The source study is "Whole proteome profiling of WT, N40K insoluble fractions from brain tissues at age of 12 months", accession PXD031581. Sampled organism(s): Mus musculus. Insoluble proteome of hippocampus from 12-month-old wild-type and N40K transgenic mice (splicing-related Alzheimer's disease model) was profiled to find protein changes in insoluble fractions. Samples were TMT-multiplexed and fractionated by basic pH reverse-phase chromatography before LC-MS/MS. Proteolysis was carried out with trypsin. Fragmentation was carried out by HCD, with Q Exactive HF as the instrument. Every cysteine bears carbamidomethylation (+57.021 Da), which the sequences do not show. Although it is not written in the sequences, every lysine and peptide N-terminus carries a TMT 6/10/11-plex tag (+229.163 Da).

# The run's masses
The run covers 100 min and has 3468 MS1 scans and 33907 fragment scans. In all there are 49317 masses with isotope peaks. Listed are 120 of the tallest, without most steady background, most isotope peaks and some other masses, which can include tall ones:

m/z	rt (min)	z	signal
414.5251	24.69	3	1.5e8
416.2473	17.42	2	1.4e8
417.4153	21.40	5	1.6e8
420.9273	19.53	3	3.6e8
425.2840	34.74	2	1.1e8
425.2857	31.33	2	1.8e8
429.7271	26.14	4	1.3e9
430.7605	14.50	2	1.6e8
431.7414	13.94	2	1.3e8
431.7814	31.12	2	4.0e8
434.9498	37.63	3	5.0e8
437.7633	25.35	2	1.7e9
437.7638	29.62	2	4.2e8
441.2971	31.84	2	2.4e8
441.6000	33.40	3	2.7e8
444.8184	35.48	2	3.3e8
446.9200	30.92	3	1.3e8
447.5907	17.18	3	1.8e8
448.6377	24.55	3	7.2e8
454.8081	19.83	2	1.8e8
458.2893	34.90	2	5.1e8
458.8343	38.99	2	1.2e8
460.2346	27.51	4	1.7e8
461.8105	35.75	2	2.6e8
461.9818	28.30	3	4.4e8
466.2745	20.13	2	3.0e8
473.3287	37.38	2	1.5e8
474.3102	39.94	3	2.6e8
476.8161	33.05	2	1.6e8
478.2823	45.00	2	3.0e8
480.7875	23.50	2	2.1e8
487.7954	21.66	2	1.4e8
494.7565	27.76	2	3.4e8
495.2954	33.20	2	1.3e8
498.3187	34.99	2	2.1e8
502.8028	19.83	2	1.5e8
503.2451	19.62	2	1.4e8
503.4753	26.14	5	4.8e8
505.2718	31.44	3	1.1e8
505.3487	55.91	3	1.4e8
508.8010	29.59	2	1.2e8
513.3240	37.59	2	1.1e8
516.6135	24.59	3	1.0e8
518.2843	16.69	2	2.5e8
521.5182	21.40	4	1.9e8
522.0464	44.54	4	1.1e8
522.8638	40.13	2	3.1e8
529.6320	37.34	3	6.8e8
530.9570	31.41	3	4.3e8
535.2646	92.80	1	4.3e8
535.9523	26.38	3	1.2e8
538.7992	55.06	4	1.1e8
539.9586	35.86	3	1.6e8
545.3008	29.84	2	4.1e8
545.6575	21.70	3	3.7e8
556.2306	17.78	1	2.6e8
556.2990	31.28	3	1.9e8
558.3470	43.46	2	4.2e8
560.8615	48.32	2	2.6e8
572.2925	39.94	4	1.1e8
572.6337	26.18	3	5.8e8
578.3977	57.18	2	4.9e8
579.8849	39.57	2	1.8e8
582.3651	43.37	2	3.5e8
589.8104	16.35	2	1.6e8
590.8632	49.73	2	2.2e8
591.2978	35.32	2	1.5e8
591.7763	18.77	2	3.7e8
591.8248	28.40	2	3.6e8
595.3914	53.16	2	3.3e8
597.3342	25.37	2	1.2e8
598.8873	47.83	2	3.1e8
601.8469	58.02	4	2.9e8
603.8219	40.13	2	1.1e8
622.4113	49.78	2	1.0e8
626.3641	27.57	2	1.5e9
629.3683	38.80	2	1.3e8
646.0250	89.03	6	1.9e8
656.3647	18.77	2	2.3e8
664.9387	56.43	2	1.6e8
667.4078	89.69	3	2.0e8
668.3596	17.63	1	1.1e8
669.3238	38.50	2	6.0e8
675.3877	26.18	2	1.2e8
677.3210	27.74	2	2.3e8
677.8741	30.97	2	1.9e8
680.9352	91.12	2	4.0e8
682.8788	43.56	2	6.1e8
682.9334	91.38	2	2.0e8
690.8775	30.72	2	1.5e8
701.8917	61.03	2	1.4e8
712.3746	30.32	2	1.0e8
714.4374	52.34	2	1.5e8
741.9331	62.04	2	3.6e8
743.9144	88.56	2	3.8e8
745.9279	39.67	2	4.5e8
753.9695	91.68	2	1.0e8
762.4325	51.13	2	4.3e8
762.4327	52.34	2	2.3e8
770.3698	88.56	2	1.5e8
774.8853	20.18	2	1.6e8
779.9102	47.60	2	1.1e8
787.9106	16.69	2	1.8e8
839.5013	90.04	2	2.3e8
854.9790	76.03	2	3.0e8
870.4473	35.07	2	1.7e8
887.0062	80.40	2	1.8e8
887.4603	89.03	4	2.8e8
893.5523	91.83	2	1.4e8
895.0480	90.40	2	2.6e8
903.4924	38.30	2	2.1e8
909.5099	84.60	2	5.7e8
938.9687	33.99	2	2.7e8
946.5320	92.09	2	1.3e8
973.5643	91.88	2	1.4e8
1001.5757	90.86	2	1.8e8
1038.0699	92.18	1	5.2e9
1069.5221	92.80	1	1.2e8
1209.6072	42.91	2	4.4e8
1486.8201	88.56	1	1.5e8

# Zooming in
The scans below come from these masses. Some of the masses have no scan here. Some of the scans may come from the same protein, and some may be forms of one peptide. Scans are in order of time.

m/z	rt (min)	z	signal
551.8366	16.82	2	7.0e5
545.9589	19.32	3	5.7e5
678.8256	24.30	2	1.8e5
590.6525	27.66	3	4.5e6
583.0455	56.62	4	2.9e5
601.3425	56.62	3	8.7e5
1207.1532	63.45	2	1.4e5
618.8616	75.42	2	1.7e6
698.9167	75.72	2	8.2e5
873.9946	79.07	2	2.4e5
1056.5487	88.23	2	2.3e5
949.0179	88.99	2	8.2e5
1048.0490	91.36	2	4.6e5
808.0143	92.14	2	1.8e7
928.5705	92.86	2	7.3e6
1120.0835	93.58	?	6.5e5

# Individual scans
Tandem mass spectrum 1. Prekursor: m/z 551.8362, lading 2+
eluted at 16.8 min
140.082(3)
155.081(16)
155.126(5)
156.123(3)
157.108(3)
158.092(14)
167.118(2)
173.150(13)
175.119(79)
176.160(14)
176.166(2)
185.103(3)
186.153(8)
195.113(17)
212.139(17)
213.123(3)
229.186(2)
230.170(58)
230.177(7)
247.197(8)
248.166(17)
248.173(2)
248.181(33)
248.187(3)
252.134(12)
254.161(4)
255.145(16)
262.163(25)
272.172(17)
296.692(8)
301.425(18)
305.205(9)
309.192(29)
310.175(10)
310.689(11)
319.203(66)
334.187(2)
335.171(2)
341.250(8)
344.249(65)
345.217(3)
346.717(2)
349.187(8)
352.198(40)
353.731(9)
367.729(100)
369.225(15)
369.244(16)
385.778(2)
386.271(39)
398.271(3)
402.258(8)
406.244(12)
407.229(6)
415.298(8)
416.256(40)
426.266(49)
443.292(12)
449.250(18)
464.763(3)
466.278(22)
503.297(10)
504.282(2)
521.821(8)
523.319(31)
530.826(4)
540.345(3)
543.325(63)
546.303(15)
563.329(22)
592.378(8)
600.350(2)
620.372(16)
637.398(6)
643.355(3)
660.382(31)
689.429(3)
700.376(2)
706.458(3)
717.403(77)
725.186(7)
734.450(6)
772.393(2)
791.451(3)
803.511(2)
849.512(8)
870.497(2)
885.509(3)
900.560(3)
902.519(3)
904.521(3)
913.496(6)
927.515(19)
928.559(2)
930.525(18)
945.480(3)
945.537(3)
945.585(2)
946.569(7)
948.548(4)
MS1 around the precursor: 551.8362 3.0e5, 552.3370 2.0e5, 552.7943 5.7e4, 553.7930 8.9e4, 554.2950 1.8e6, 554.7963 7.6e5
Best candidate: RGPPPPPR - 99%
Source protein: RNA binding motif protein, X-linked-like-1 (Rbmxl1, Q91VM5) (or a close relative)
Annotated peaks: 155.08 = int GP; 157.11 = y1-H2O+; 158.09 = y1-NH3+; 167.12 = int PP-CO; 175.12 = y1+; 195.11 = int PP; 230.17 = tag ion; 252.13 = int GPP; 254.16 = y2-H2O+; 255.15 = y2-NH3+; 272.17 = y2+; 310.69 = b4-NH3++; 319.20 = b4++; 349.19 = int GPPP; 352.20 = y3-NH3+; 367.73 = b5++; 369.23 = y3+; 386.27 = b1+; 415.30 = a2+; 416.26 = b6++; 426.27 = b2-NH3+; 443.29 = b2+; 449.25 = y4-NH3+; 466.28 = y4+; 523.32 = b3-NH3+; 540.35 = b3+; 543.33 = parent-NH3++; 546.30 = y5-NH3+; 563.33 = y5+; 620.37 = b4-NH3+; 637.40 = b4+; 643.36 = y6-NH3+; 660.38 = y6+; 700.38 = y7-NH3+; 706.46 = a5+; 717.40 = y7+; 734.45 = b5+; 900.56 = a7+; 928.56 = b7+

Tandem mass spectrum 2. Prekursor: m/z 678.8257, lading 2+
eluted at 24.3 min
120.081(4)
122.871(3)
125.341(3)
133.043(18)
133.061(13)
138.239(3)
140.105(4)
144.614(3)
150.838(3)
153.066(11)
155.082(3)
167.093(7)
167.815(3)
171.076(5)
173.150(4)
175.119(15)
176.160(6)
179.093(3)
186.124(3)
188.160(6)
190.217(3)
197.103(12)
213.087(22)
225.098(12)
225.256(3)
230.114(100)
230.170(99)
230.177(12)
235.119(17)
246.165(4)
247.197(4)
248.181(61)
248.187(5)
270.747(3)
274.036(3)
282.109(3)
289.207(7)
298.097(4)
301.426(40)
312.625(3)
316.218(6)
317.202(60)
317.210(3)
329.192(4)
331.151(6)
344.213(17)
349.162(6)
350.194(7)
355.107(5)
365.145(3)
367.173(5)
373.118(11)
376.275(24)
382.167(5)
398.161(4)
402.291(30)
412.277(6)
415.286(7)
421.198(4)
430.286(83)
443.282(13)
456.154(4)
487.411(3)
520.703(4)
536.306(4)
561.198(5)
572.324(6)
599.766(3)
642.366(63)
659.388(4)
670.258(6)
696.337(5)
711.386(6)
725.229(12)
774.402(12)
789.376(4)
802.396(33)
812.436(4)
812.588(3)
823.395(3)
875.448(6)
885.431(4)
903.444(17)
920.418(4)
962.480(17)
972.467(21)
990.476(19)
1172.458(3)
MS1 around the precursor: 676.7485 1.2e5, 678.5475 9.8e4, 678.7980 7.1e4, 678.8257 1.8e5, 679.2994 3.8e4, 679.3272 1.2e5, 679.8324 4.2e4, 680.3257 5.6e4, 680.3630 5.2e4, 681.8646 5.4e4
Best candidate: SLPDCTSHPN - 99%
Source protein: Disks large-associated protein 4 (Dlgap4, B1AZP2)
Annotated peaks: 133.04 = imm C(cam); 133.06 = y1+; 197.10 = int SH-CO; 213.09 = y2-NH3+; 225.10 = int SH; 230.11 = y2+; 230.17 = tag ion; 235.12 = int HP; 289.21 = a1+; 317.20 = b1+; 349.16 = y3-H2O+; 367.17 = y3+; 373.12 = int PDC; 402.29 = a2+; 412.28 = b2-H2O+; 430.29 = b2+; 561.20 = int PDCTS; 642.37 = b4+; 774.40 = a5+; 802.40 = b5+; 875.45 = a6+; 885.43 = b6-H2O+; 903.44 = b6+; 962.48 = a7+; 972.47 = b7-H2O+; 990.48 = b7+

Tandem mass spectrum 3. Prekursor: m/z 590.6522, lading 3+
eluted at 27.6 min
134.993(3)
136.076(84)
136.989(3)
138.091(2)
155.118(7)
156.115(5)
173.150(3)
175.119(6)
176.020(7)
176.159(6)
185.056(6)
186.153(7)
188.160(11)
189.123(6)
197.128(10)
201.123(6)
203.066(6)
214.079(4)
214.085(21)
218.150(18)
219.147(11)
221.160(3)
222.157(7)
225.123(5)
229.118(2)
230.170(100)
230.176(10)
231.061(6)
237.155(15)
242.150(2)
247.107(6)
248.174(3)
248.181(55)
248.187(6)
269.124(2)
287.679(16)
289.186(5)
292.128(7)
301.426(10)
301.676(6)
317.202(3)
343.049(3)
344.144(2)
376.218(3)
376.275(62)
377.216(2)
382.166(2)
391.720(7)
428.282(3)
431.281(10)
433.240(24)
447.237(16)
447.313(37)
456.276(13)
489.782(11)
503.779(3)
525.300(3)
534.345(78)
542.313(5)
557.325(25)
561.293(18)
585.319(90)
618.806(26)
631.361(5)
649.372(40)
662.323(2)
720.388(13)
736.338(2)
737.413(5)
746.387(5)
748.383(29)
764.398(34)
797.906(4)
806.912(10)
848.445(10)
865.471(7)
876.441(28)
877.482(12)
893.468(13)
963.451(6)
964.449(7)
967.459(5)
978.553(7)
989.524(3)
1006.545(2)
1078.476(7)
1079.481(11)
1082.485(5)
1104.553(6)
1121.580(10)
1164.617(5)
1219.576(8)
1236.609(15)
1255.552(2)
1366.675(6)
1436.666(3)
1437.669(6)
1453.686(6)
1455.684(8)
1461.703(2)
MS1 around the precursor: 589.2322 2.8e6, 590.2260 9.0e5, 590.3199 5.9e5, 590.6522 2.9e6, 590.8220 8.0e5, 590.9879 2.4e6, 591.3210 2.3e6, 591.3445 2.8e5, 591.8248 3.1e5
Best candidate: SREYQLN[Deamidated]DSAK - 99%
Source protein: Guanine nucleotide-binding protein G(o) subunit alpha (Gnao1, P18872)
Annotated peaks: 136.08 = imm Y; 185.06 = int DS-H2O; 201.12 = int LN[Deamidated]-CO; 203.07 = int DS; 229.12 = int LN[Deamidated]; 230.17 = tag ion; 231.06 = int N[Deamidated]D; 237.16 = b2++; 242.15 = int QL; 292.13 = int YQ; 301.68 = b3++; 317.20 = b1+; 344.14 = int LN[Deamidated]D; 376.28 = y1+; 447.24 = b5++; 447.31 = y2+; 456.28 = b2-NH3+; 503.78 = b6++; 534.35 = y3+; 561.29 = b7++; 585.32 = b3-NH3+; 618.81 = b8++; 631.36 = y4-H2O+; 649.37 = y4+; 662.32 = b9++; 746.39 = y5-H2O+; 748.38 = b4-NH3+; 764.40 = y5+; 865.47 = a5+; 876.44 = b5-NH3+; 877.48 = y6+; 893.47 = b5+; 978.55 = a6+; 989.52 = b6-NH3+; 1006.55 = b6+; 1104.55 = b7-NH3+; 1121.58 = b7+; 1219.58 = b8-NH3+; 1236.61 = b8+

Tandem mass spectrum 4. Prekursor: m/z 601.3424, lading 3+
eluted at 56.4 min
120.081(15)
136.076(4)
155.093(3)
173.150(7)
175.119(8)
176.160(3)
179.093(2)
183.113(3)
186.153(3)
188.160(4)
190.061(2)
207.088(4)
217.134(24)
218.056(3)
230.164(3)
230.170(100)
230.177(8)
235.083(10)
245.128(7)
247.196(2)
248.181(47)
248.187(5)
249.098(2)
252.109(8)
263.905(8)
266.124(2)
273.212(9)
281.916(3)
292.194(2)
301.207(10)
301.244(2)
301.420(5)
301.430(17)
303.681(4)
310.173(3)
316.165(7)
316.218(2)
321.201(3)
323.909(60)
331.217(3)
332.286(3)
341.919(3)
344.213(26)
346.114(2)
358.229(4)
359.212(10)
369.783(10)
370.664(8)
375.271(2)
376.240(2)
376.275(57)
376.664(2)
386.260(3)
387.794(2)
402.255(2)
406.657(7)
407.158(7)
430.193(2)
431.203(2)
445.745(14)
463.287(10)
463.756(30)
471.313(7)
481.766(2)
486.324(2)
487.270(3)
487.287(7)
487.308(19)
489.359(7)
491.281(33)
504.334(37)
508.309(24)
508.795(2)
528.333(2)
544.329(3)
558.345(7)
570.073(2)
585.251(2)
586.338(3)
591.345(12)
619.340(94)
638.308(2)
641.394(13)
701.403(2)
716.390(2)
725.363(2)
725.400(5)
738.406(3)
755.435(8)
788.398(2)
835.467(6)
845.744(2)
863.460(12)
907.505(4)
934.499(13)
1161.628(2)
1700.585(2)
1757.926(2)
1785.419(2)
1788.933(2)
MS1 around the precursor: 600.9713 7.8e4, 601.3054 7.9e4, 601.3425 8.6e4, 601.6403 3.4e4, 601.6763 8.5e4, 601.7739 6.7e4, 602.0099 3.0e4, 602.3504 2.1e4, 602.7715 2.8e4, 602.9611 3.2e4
Best candidate: NFQPFALNHQK - 99%
Source protein: E3 ubiquitin-protein ligase RMND5A (Rmnd5a, Q80YQ8)
Annotated peaks: 120.08 = imm F; 230.17 = tag ion; 316.17 = int PFA; 316.22 = a1+; 321.20 = y3++; 344.21 = b1+; 376.28 = y1+; 463.29 = a2+; 486.32 = y2-H2O+; 487.31 = y2-NH3+; 491.28 = b2+; 504.33 = y2+; 591.35 = a3+; 619.34 = b3+; 641.39 = y3+; 716.39 = b4+; 738.41 = y4-NH3+; 755.44 = y4+; 835.47 = a5+; 863.46 = b5+; 934.50 = b6+; 1161.63 = b8+

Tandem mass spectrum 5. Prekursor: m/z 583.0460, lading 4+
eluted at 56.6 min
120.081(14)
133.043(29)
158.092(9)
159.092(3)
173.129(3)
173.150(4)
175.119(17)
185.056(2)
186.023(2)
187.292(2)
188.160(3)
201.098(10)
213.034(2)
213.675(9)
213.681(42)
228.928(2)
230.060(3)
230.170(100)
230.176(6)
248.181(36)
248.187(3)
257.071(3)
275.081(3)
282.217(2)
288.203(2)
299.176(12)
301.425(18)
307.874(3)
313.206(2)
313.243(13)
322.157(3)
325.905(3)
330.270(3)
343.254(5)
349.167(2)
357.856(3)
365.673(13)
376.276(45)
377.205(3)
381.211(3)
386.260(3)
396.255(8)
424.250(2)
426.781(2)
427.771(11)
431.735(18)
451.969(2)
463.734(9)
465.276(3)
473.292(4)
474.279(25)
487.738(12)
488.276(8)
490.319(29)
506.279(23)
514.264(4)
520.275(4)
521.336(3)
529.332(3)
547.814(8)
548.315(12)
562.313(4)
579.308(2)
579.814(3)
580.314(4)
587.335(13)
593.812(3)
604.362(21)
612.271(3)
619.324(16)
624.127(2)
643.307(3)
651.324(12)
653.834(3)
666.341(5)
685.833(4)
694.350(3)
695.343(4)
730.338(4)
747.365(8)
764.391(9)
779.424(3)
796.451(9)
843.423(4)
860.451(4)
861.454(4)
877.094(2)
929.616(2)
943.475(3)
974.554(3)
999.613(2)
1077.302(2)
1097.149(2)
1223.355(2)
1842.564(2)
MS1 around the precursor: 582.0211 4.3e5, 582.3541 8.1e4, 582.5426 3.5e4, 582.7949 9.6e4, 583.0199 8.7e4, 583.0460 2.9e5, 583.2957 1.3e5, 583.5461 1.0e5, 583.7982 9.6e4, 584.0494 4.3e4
Best candidate: M[Oxidation]HESLM[Oxidation]LFDSICNNK - 90%
Source protein: Guanine nucleotide-binding protein G(o) subunit alpha (Gnao1, P18872)
Annotated peaks: 120.08 = imm F; 133.04 = imm C(cam); 230.17 = tag ion; 322.16 = b3++; 365.67 = b4++; 376.28 = y1+; 377.21 = b1+; 473.29 = y2-NH3+; 490.32 = y2+; 514.26 = b2+; 579.31 = b3-CH4SO+; 587.34 = y3-NH3+; 604.36 = y3+; 643.31 = b3+; 666.34 = b4-CH4SO+; 730.34 = b4+; 747.37 = y4-NH3+; 764.39 = y4+; 779.42 = b5-CH4SO+; 843.42 = b5+; 860.45 = y5-NH3+; 861.45 = y5-NH3+ 13C

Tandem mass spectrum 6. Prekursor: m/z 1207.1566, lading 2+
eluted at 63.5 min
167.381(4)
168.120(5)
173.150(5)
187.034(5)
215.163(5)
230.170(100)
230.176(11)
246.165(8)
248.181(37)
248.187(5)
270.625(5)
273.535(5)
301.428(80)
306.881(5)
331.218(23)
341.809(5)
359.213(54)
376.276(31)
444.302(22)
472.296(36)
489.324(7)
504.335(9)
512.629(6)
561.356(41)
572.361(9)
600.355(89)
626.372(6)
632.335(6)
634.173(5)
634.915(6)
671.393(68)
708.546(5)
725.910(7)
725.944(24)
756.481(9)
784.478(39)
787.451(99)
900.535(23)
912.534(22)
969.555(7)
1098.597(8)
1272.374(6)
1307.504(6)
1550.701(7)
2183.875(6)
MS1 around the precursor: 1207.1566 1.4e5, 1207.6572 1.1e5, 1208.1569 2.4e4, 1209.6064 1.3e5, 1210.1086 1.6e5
Best candidate: ELQALQGEGETQLPEGQK - 99%
Source protein: Unconventional myosin-VIIa (Myo7a, P97479)
Annotated peaks: 230.17 = tag ion; 331.22 = a1+; 359.21 = b1+; 376.28 = y1+; 444.30 = a2+; 472.30 = b2+; 504.34 = y2+; 561.36 = y3+; 572.36 = a3+; 600.36 = b3+; 671.39 = b4+; 756.48 = a5+; 784.48 = b5+; 787.45 = y5+; 900.54 = y6+; 912.53 = b6+; 969.56 = b7+; 1098.60 = b8+

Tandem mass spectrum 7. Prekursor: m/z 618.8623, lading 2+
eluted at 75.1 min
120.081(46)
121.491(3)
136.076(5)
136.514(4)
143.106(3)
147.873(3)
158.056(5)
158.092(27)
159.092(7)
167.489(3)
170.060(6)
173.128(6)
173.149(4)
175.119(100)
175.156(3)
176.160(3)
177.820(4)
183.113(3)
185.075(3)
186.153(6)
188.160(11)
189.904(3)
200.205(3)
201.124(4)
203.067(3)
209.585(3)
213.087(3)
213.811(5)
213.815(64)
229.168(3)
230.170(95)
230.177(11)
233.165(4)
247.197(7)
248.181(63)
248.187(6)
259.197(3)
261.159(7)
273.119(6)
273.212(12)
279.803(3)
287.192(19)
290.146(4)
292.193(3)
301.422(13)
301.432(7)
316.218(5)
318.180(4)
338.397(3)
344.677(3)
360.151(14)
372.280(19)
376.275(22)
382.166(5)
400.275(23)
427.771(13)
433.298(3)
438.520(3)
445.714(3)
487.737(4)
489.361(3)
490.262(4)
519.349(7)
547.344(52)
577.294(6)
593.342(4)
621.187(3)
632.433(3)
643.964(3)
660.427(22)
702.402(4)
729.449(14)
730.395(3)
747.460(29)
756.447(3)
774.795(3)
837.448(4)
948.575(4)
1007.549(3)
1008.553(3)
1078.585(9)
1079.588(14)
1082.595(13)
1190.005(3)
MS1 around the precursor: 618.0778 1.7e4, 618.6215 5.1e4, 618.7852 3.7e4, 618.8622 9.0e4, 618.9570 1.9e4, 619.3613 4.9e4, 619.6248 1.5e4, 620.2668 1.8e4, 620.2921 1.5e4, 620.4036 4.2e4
Best candidate: GLFISISDR - 99%
Source protein: NAD-dependent malic enzyme, mitochondrial (Me2, Q99KE1)
Annotated peaks: 120.08 = imm F; 158.09 = y1-NH3+; 173.13 = int IS-CO; 175.12 = y1+; 183.11 = int IS-H2O; 201.12 = int IS; 203.07 = int SD; 230.17 = tag ion; 233.17 = int LF-CO; 259.20 = a1+; 261.16 = int LF; 273.12 = y2-NH3+; 287.19 = b1+; 290.15 = y2+; 360.15 = y3-NH3+; 372.28 = a2+; 400.28 = b2+; 490.26 = y4+; 519.35 = a3+; 547.34 = b3+; 577.29 = y5+; 632.43 = a4+; 660.43 = b4+; 729.45 = b5-H2O+; 747.46 = b5+; 837.45 = y7+

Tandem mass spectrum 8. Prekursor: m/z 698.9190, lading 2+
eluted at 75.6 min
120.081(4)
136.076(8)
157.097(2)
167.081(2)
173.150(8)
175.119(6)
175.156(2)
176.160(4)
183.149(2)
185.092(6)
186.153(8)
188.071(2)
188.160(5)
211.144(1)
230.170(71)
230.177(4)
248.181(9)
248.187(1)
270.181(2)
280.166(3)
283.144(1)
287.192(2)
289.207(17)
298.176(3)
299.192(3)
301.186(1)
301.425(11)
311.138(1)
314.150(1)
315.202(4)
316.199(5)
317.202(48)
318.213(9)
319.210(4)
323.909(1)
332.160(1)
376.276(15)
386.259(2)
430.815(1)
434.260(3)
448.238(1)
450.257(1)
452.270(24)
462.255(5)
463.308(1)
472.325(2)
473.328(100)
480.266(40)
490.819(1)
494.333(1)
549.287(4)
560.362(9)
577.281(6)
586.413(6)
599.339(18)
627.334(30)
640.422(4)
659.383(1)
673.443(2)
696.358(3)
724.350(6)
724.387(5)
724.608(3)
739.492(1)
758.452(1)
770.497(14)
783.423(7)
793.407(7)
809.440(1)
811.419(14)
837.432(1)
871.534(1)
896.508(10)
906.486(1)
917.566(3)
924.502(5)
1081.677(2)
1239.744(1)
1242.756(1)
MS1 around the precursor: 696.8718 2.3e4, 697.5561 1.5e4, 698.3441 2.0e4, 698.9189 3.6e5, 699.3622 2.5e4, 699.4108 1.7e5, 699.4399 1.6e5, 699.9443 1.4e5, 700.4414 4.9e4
Best candidate: SYFPSIPK - 99%
Source protein: Unconventional myosin-VIIa (Myo7a, P97479)
Annotated peaks: 120.08 = imm F; 136.08 = imm Y; 157.10 = int PS-CO; 167.08 = int PS-H2O; 183.15 = int IP-CO; 185.09 = int PS; 211.14 = int IP; 230.17 = tag ion; 280.17 = int PSI-H2O; 283.14 = int YF-CO; 289.21 = a1+; 298.18 = int PSI; 311.14 = int YF; 314.15 = int FPS-H2O; 317.20 = b1+; 332.16 = int FPS; 376.28 = y1+; 452.27 = a2+; 462.26 = b2-H2O+; 473.33 = y2+; 480.27 = b2+; 586.41 = y3+; 599.34 = a3+; 627.33 = b3+; 673.44 = y4+; 724.39 = b4+; 770.50 = y5+; 783.42 = a5+; 793.41 = b5-H2O+; 811.42 = b5+; 896.51 = a6+; 906.49 = b6-H2O+; 917.57 = y6+; 924.50 = b6+
Another precursor seems to contribute: SPILVATAVAAR, charge 2, m/z 699.44; its peaks: 175.12 = y1+; 640.42 = b4+; 659.38 = y7+; 739.49 = b5+; 758.45 = y8+; 871.53 = y9+; 1081.68 = b9+

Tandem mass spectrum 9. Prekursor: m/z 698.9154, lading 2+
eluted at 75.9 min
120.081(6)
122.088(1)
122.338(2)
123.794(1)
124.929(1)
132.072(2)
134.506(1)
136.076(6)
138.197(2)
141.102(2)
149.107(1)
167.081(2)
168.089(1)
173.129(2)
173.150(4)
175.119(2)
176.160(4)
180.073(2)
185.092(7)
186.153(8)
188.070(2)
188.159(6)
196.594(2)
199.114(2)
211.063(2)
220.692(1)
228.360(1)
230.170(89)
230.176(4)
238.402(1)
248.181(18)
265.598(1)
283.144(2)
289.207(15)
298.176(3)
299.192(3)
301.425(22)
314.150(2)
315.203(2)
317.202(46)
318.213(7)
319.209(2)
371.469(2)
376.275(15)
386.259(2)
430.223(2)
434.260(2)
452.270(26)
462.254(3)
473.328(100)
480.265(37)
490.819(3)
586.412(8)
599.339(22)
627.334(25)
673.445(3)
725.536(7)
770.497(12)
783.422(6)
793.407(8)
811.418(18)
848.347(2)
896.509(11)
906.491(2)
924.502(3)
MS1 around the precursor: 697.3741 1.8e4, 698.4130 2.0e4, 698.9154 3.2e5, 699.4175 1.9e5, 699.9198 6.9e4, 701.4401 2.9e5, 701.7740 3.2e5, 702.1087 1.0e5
Same precursor as scan 8 and at about the same time. Recurring here: scan 8's b3+, b5+, b6+, y1+, y2+, y3+, y4+ and y5+.
Best candidate: SYFPSIPK - 99%
Source protein: Unconventional myosin-VIIa (Myo7a, P97479)
Annotated peaks: 120.08 = imm F; 136.08 = imm Y; 167.08 = int PS-H2O; 185.09 = int PS; 230.17 = tag ion; 289.21 = a1+; 298.18 = int PSI; 317.20 = b1+; 376.28 = y1+; 452.27 = a2+; 462.25 = b2-H2O+; 473.33 = y2+; 480.27 = b2+; 586.41 = y3+; 599.34 = a3+; 627.33 = b3+; 673.45 = y4+; 770.50 = y5+; 783.42 = a5+; 793.41 = b5-H2O+; 811.42 = b5+; 896.51 = a6+; 906.49 = b6-H2O+; 924.50 = b6+

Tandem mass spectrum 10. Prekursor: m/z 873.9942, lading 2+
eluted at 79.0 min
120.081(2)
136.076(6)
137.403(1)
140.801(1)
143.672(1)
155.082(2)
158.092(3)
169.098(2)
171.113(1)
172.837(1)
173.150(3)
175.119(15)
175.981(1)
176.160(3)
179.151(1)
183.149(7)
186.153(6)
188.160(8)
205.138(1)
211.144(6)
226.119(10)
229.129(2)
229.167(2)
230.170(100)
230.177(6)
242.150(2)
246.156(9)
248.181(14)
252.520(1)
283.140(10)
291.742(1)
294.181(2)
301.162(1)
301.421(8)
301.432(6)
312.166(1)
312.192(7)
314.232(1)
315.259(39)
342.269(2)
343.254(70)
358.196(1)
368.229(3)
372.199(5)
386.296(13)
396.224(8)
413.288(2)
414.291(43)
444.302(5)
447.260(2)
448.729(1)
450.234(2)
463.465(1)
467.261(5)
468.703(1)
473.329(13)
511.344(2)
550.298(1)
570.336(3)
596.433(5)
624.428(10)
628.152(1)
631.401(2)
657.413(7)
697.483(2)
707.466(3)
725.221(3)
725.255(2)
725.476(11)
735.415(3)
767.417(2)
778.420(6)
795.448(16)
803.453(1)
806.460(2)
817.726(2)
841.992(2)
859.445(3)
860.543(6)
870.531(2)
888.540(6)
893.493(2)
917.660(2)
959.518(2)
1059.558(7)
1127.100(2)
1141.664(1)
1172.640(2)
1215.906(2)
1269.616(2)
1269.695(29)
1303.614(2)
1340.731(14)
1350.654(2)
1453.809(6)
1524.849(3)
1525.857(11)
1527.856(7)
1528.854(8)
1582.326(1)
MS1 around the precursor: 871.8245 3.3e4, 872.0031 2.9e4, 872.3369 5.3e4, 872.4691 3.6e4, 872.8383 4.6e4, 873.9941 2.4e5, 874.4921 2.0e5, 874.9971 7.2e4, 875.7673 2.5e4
Best candidate: LAPITYPQGLAM[Oxidation]AR - 99%
Source protein: Ras-related C3 botulinum toxin substrate 3 (Rac3, P60764)
Annotated peaks: 136.08 = imm Y; 158.09 = y1-NH3+; 175.12 = y1+; 229.13 = y2-NH3+; 230.17 = tag ion; 242.15 = int GLA; 246.16 = y2+; 283.14 = int PQG; 294.18 = int PIT-H2O; 312.19 = int PIT; 315.26 = a1+; 343.25 = b1+; 386.30 = a2+; 396.22 = int PQGL; 414.29 = b2+; 467.26 = int PQGLA; 511.34 = b3+; 570.34 = y6-CH4SO+; 596.43 = a4+; 624.43 = b4+; 697.48 = a5+; 707.47 = b5-H2O+; 725.48 = b5+; 795.45 = y8-CH4SO+; 841.99 = parent-CH4SO++; 859.45 = y8+; 860.54 = a6+; 870.53 = b6-H2O+; 888.54 = b6+; 1059.56 = y10-CH4SO+; 1172.64 = y11-CH4SO+; 1269.70 = y12-CH4SO+; 1340.73 = y13-CH4SO+

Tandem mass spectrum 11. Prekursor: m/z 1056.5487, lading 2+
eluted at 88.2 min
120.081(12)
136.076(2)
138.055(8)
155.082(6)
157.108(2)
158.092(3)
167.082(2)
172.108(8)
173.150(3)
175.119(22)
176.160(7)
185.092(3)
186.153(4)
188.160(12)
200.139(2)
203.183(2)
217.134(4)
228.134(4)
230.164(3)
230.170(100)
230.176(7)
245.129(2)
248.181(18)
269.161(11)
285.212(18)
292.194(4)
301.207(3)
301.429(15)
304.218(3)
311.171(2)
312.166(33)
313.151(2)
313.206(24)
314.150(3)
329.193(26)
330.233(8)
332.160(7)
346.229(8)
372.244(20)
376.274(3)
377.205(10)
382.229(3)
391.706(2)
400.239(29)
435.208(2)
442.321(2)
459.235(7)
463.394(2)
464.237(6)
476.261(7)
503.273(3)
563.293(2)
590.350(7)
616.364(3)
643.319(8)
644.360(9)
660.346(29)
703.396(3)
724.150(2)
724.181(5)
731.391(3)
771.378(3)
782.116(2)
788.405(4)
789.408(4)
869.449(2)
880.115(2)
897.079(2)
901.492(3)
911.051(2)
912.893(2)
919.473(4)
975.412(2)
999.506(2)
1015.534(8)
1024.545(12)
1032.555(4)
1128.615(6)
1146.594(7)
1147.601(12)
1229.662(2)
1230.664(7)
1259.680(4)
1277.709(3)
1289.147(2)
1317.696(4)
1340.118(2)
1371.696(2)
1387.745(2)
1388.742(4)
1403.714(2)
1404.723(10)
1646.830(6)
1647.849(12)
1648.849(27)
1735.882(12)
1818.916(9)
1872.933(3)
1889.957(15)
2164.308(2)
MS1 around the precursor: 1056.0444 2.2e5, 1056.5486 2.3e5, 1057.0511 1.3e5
Best candidate: M[Oxidation]SPFSSTLNLQPSFPGR picked at isotope +1 - 99%
Source protein: E3 ubiquitin-protein ligase TRIM9 (Trim9, Q8C7M3)
Annotated peaks: 120.08 = imm F; 157.11 = y1-H2O+; 158.09 = y1-NH3+; 175.12 = y1+; 230.17 = tag ion; 312.17 = y3-NH3+; 313.15 = int QPS; 314.15 = int SPF-H2O; 329.19 = y3+; 332.16 = int SPF; 377.21 = b1+; 400.24 = b2-CH4SO+; 459.24 = y4-NH3+; 464.24 = b2+; 476.26 = y4+; 563.29 = y5+; 643.32 = y6-NH3+; 644.36 = b4-CH4SO+; 660.35 = y6+; 731.39 = b5-CH4SO+; 771.38 = y7-NH3+; 788.41 = y7+; 789.41 = y7+ 13C; 901.49 = y8+; 919.47 = b7-CH4SO+; 1015.53 = y9+; 1032.56 = b8-CH4SO+; 1128.62 = y10+; 1146.59 = b9-CH4SO+; 1147.60 = b9-CH4SO+ 13C; 1229.66 = y11+; 1230.66 = y11+ 13C; 1259.68 = b10-CH4SO+; 1387.75 = b11-CH4SO+; 1388.74 = b11-CH4SO+ 13C; 1647.85 = y15+; 1648.85 = y15+ 13C

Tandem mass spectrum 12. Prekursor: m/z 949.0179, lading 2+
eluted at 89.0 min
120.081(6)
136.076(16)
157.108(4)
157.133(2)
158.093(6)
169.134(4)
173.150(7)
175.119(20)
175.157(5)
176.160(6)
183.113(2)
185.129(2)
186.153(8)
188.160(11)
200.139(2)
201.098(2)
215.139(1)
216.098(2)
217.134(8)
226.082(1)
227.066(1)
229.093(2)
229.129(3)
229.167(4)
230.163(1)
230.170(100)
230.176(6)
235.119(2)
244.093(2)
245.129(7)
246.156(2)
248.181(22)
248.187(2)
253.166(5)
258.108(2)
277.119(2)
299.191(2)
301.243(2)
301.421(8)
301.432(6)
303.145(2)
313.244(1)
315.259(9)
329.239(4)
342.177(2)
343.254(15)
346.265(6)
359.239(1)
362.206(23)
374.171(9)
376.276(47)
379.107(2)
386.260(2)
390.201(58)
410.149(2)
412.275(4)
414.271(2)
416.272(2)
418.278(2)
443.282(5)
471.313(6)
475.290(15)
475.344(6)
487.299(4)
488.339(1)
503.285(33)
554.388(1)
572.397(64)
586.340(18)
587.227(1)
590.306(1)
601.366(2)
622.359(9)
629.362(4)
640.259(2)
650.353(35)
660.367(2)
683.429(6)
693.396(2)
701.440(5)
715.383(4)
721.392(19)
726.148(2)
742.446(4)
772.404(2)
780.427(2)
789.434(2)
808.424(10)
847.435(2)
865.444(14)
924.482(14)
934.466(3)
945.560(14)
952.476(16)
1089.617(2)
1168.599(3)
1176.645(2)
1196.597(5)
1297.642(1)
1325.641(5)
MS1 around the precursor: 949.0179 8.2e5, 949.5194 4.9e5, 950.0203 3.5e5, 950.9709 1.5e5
Best candidate: CLFASGSPFEPVK - 99%
Source protein: NAD-dependent malic enzyme, mitochondrial (Me2, Q99KE1)
Annotated peaks: 120.08 = imm F; 216.10 = int ASG; 217.13 = int PF-CO; 230.17 = tag ion; 245.13 = int PF; 277.12 = int FE; 362.21 = a1+; 374.17 = int PFE; 376.28 = y1+; 390.20 = b1+; 475.29 = a2+; 475.34 = y2+; 503.29 = b2+; 554.39 = y3-H2O+; 572.40 = y3+; 622.36 = a3+; 650.35 = b3+; 683.43 = y4-H2O+; 693.40 = a4+; 701.44 = y4+; 721.39 = b4+; 780.43 = a5+; 808.42 = b5+; 847.44 = b6-H2O+; 865.44 = b6+; 924.48 = a7+; 934.47 = b7-H2O+; 945.56 = y6+; 952.48 = b7+; 1089.62 = y8+; 1168.60 = a9+; 1176.65 = y9+; 1196.60 = b9+; 1297.64 = a10+; 1325.64 = b10+

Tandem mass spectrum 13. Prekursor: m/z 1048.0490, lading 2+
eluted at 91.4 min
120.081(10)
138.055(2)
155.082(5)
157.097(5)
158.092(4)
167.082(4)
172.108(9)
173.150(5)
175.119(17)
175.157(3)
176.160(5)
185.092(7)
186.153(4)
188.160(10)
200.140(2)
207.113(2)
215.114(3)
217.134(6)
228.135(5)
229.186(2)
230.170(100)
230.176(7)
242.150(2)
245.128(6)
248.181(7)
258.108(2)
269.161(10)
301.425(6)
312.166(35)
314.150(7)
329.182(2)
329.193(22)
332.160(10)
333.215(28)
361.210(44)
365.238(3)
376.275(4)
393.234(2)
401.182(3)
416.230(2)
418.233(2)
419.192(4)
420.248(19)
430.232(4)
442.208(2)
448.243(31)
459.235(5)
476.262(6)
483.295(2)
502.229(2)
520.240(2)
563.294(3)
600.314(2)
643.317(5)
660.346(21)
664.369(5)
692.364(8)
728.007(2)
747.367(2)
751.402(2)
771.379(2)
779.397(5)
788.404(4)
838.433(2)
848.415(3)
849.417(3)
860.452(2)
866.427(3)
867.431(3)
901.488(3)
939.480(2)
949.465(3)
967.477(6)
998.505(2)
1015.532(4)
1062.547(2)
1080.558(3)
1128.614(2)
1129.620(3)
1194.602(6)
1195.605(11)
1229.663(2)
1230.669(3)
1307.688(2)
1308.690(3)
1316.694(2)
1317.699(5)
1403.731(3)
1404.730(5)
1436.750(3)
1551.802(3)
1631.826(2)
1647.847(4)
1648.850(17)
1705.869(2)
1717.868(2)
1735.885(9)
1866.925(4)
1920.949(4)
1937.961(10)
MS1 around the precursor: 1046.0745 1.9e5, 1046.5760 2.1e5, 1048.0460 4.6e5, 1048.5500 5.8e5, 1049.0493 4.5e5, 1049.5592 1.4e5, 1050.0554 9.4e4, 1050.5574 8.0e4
Best candidate: MSPFSSTLNLQPSFPGR - 99%
Source protein: E3 ubiquitin-protein ligase TRIM9 (Trim9, Q8C7M3)
Annotated peaks: 120.08 = imm F; 155.08 = int PG; 157.10 = int SP-CO; 158.09 = y1-NH3+; 167.08 = int SP-H2O; 175.12 = y1+; 185.09 = int SP; 200.14 = int LN-CO; 215.11 = y2-NH3+; 217.13 = int PF-CO; 228.14 = int LN; 230.17 = tag ion; 242.15 = int LQ; 245.13 = int PF; 312.17 = y3-NH3+; 314.15 = int SPF-H2O; 329.18 = int TLN; 329.19 = y3+; 332.16 = int SPF; 333.22 = a1+; 361.21 = b1+; 419.19 = int SPFS; 420.25 = a2+; 430.23 = b2-H2O+; 448.24 = b2+; 459.24 = y4-NH3+; 476.26 = y4+; 520.24 = int PFSST; 563.29 = y5+; 643.32 = y6-NH3+; 660.35 = y6+; 664.37 = a4+; 692.36 = b4+; 751.40 = a5+; 771.38 = y7-NH3+; 779.40 = b5+; 788.40 = y7+; 838.43 = a6+; 848.42 = b6-H2O+; 849.42 = b6-H2O+ 13C; 866.43 = b6+; 901.49 = y8+; 939.48 = a7+; 949.47 = b7-H2O+; 967.48 = b7+; 998.51 = y9-NH3+; 1015.53 = y9+; 1062.55 = b8-H2O+; 1080.56 = b8+; 1128.61 = y10+; 1194.60 = b9+; 1229.66 = y11+; 1230.67 = y11+ 13C; 1307.69 = b10+; 1308.69 = b10+ 13C; 1316.69 = y12+; 1403.73 = y13+; 1404.73 = y13+ 13C; 1647.85 = y15+; 1717.87 = y16-NH3+

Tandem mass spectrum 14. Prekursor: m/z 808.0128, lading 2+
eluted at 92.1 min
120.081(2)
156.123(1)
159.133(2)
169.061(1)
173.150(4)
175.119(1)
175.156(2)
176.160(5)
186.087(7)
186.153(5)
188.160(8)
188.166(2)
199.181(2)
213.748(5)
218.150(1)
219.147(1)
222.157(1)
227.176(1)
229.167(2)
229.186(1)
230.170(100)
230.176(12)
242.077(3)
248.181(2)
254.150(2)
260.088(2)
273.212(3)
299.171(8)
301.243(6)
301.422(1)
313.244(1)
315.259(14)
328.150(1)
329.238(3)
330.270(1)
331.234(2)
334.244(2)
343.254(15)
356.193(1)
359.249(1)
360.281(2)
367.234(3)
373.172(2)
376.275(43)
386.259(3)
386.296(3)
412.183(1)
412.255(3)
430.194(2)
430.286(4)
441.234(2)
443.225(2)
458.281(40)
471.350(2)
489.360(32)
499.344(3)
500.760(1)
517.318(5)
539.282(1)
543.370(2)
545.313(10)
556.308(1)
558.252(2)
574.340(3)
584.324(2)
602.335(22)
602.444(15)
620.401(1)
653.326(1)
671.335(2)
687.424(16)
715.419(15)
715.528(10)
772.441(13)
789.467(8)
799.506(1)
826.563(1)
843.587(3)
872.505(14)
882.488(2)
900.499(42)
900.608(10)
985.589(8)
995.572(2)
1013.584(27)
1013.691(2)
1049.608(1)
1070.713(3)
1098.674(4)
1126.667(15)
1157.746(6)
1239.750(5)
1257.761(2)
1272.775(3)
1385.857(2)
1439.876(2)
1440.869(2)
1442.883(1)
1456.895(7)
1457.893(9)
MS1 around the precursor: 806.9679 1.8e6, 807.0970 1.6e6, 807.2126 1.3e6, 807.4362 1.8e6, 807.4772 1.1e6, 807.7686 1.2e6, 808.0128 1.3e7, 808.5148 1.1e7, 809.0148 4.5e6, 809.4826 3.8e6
Best candidate: LN[Deamidated]SGLGQLILK - 99%
Source protein: Actin-binding LIM protein 1 (Ablim1, Q8K4G5)
Annotated peaks: 186.09 = int GQ; 199.18 = int LI-CO; 227.18 = int LI; 230.17 = tag ion; 242.08 = int N[Deamidated]SG-H2O; 260.09 = int N[Deamidated]SG; 299.17 = int LGQ; 315.26 = a1+; 343.25 = b1+; 356.19 = int GLGQ; 359.25 = y1-NH3+; 373.17 = int N[Deamidated]SGL; 376.28 = y1+; 412.26 = int LGQL; 430.29 = a2+; 458.28 = b2+; 471.35 = y2-H2O+; 489.36 = y2+; 517.32 = a3+; 545.31 = b3+; 574.34 = a4+; 584.32 = b4-H2O+; 602.34 = b4+; 602.44 = y3+; 687.42 = a5+; 715.42 = b5+; 715.53 = y4+; 772.44 = b6+; 799.51 = parent-NH3++; 826.56 = y5-NH3+; 843.59 = y5+; 872.51 = a7+; 882.49 = b7-H2O+; 900.50 = b7+; 900.61 = y6+; 985.59 = a8+; 995.57 = b8-H2O+; 1013.58 = b8+; 1013.69 = y7+; 1070.71 = y8+; 1098.67 = a9+; 1126.67 = b9+; 1157.75 = y9+; 1239.75 = b10+; 1272.78 = y10+

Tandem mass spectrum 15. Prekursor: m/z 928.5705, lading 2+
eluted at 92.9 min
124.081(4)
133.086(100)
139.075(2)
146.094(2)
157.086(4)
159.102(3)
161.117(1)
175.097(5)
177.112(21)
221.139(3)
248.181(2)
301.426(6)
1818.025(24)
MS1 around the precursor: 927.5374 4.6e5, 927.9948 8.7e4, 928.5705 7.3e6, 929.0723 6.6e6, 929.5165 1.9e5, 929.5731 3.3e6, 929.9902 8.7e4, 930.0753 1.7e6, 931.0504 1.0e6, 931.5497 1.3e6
Best candidate: no peptide assigned

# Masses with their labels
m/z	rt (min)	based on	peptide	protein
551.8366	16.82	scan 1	RGPPPPPR	Rbmxl1 (or a close relative)
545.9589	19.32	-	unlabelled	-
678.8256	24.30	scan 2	SLPDCTSHPN	Dlgap4
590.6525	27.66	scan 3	SREYQLN[Deamidated]DSAK	Gnao1
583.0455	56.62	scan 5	M[Oxidation]HESLM[Oxidation]LFDSICNNK	Gnao1
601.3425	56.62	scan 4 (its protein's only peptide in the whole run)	NFQPFALNHQK	Rmnd5a (rests on one peptide)
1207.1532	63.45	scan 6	ELQALQGEGETQLPEGQK	Myo7a
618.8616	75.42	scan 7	GLFISISDR	Me2
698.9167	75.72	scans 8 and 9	SYFPSIPK	Myo7a
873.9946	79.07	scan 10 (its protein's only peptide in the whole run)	LAPITYPQGLAM[Oxidation]AR	Rac3 (rests on one peptide)
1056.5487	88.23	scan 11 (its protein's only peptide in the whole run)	M[Oxidation]SPFSSTLNLQPSFPGR picked at isotope +1	Trim9 (rests on one peptide)
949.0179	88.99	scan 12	CLFASGSPFEPVK	Me2
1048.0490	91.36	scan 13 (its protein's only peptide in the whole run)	MSPFSSTLNLQPSFPGR	Trim9 (rests on one peptide)
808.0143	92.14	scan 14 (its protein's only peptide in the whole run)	LN[Deamidated]SGLGQLILK	Ablim1 (rests on one peptide)
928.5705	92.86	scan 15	unlabelled	-
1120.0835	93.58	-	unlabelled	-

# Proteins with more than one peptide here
- Scans 3 and 5: 2 peptides of Guanine nucleotide-binding protein G(o) subunit alpha (Gnao1, P18872). These scans cover residues 144-154 and 244-258 of its 354 residues.
- Scans 6, 8 and 9: 2 peptides of Unconventional myosin-VIIa (Myo7a, P97479). These scans cover residues 1086-1103 and 2051-2058 of its 2215 residues.
- Scans 7 and 12: 2 peptides of NAD-dependent malic enzyme, mitochondrial (Me2, Q99KE1). These scans cover residues 132-140 and 441-453 of its 589 residues.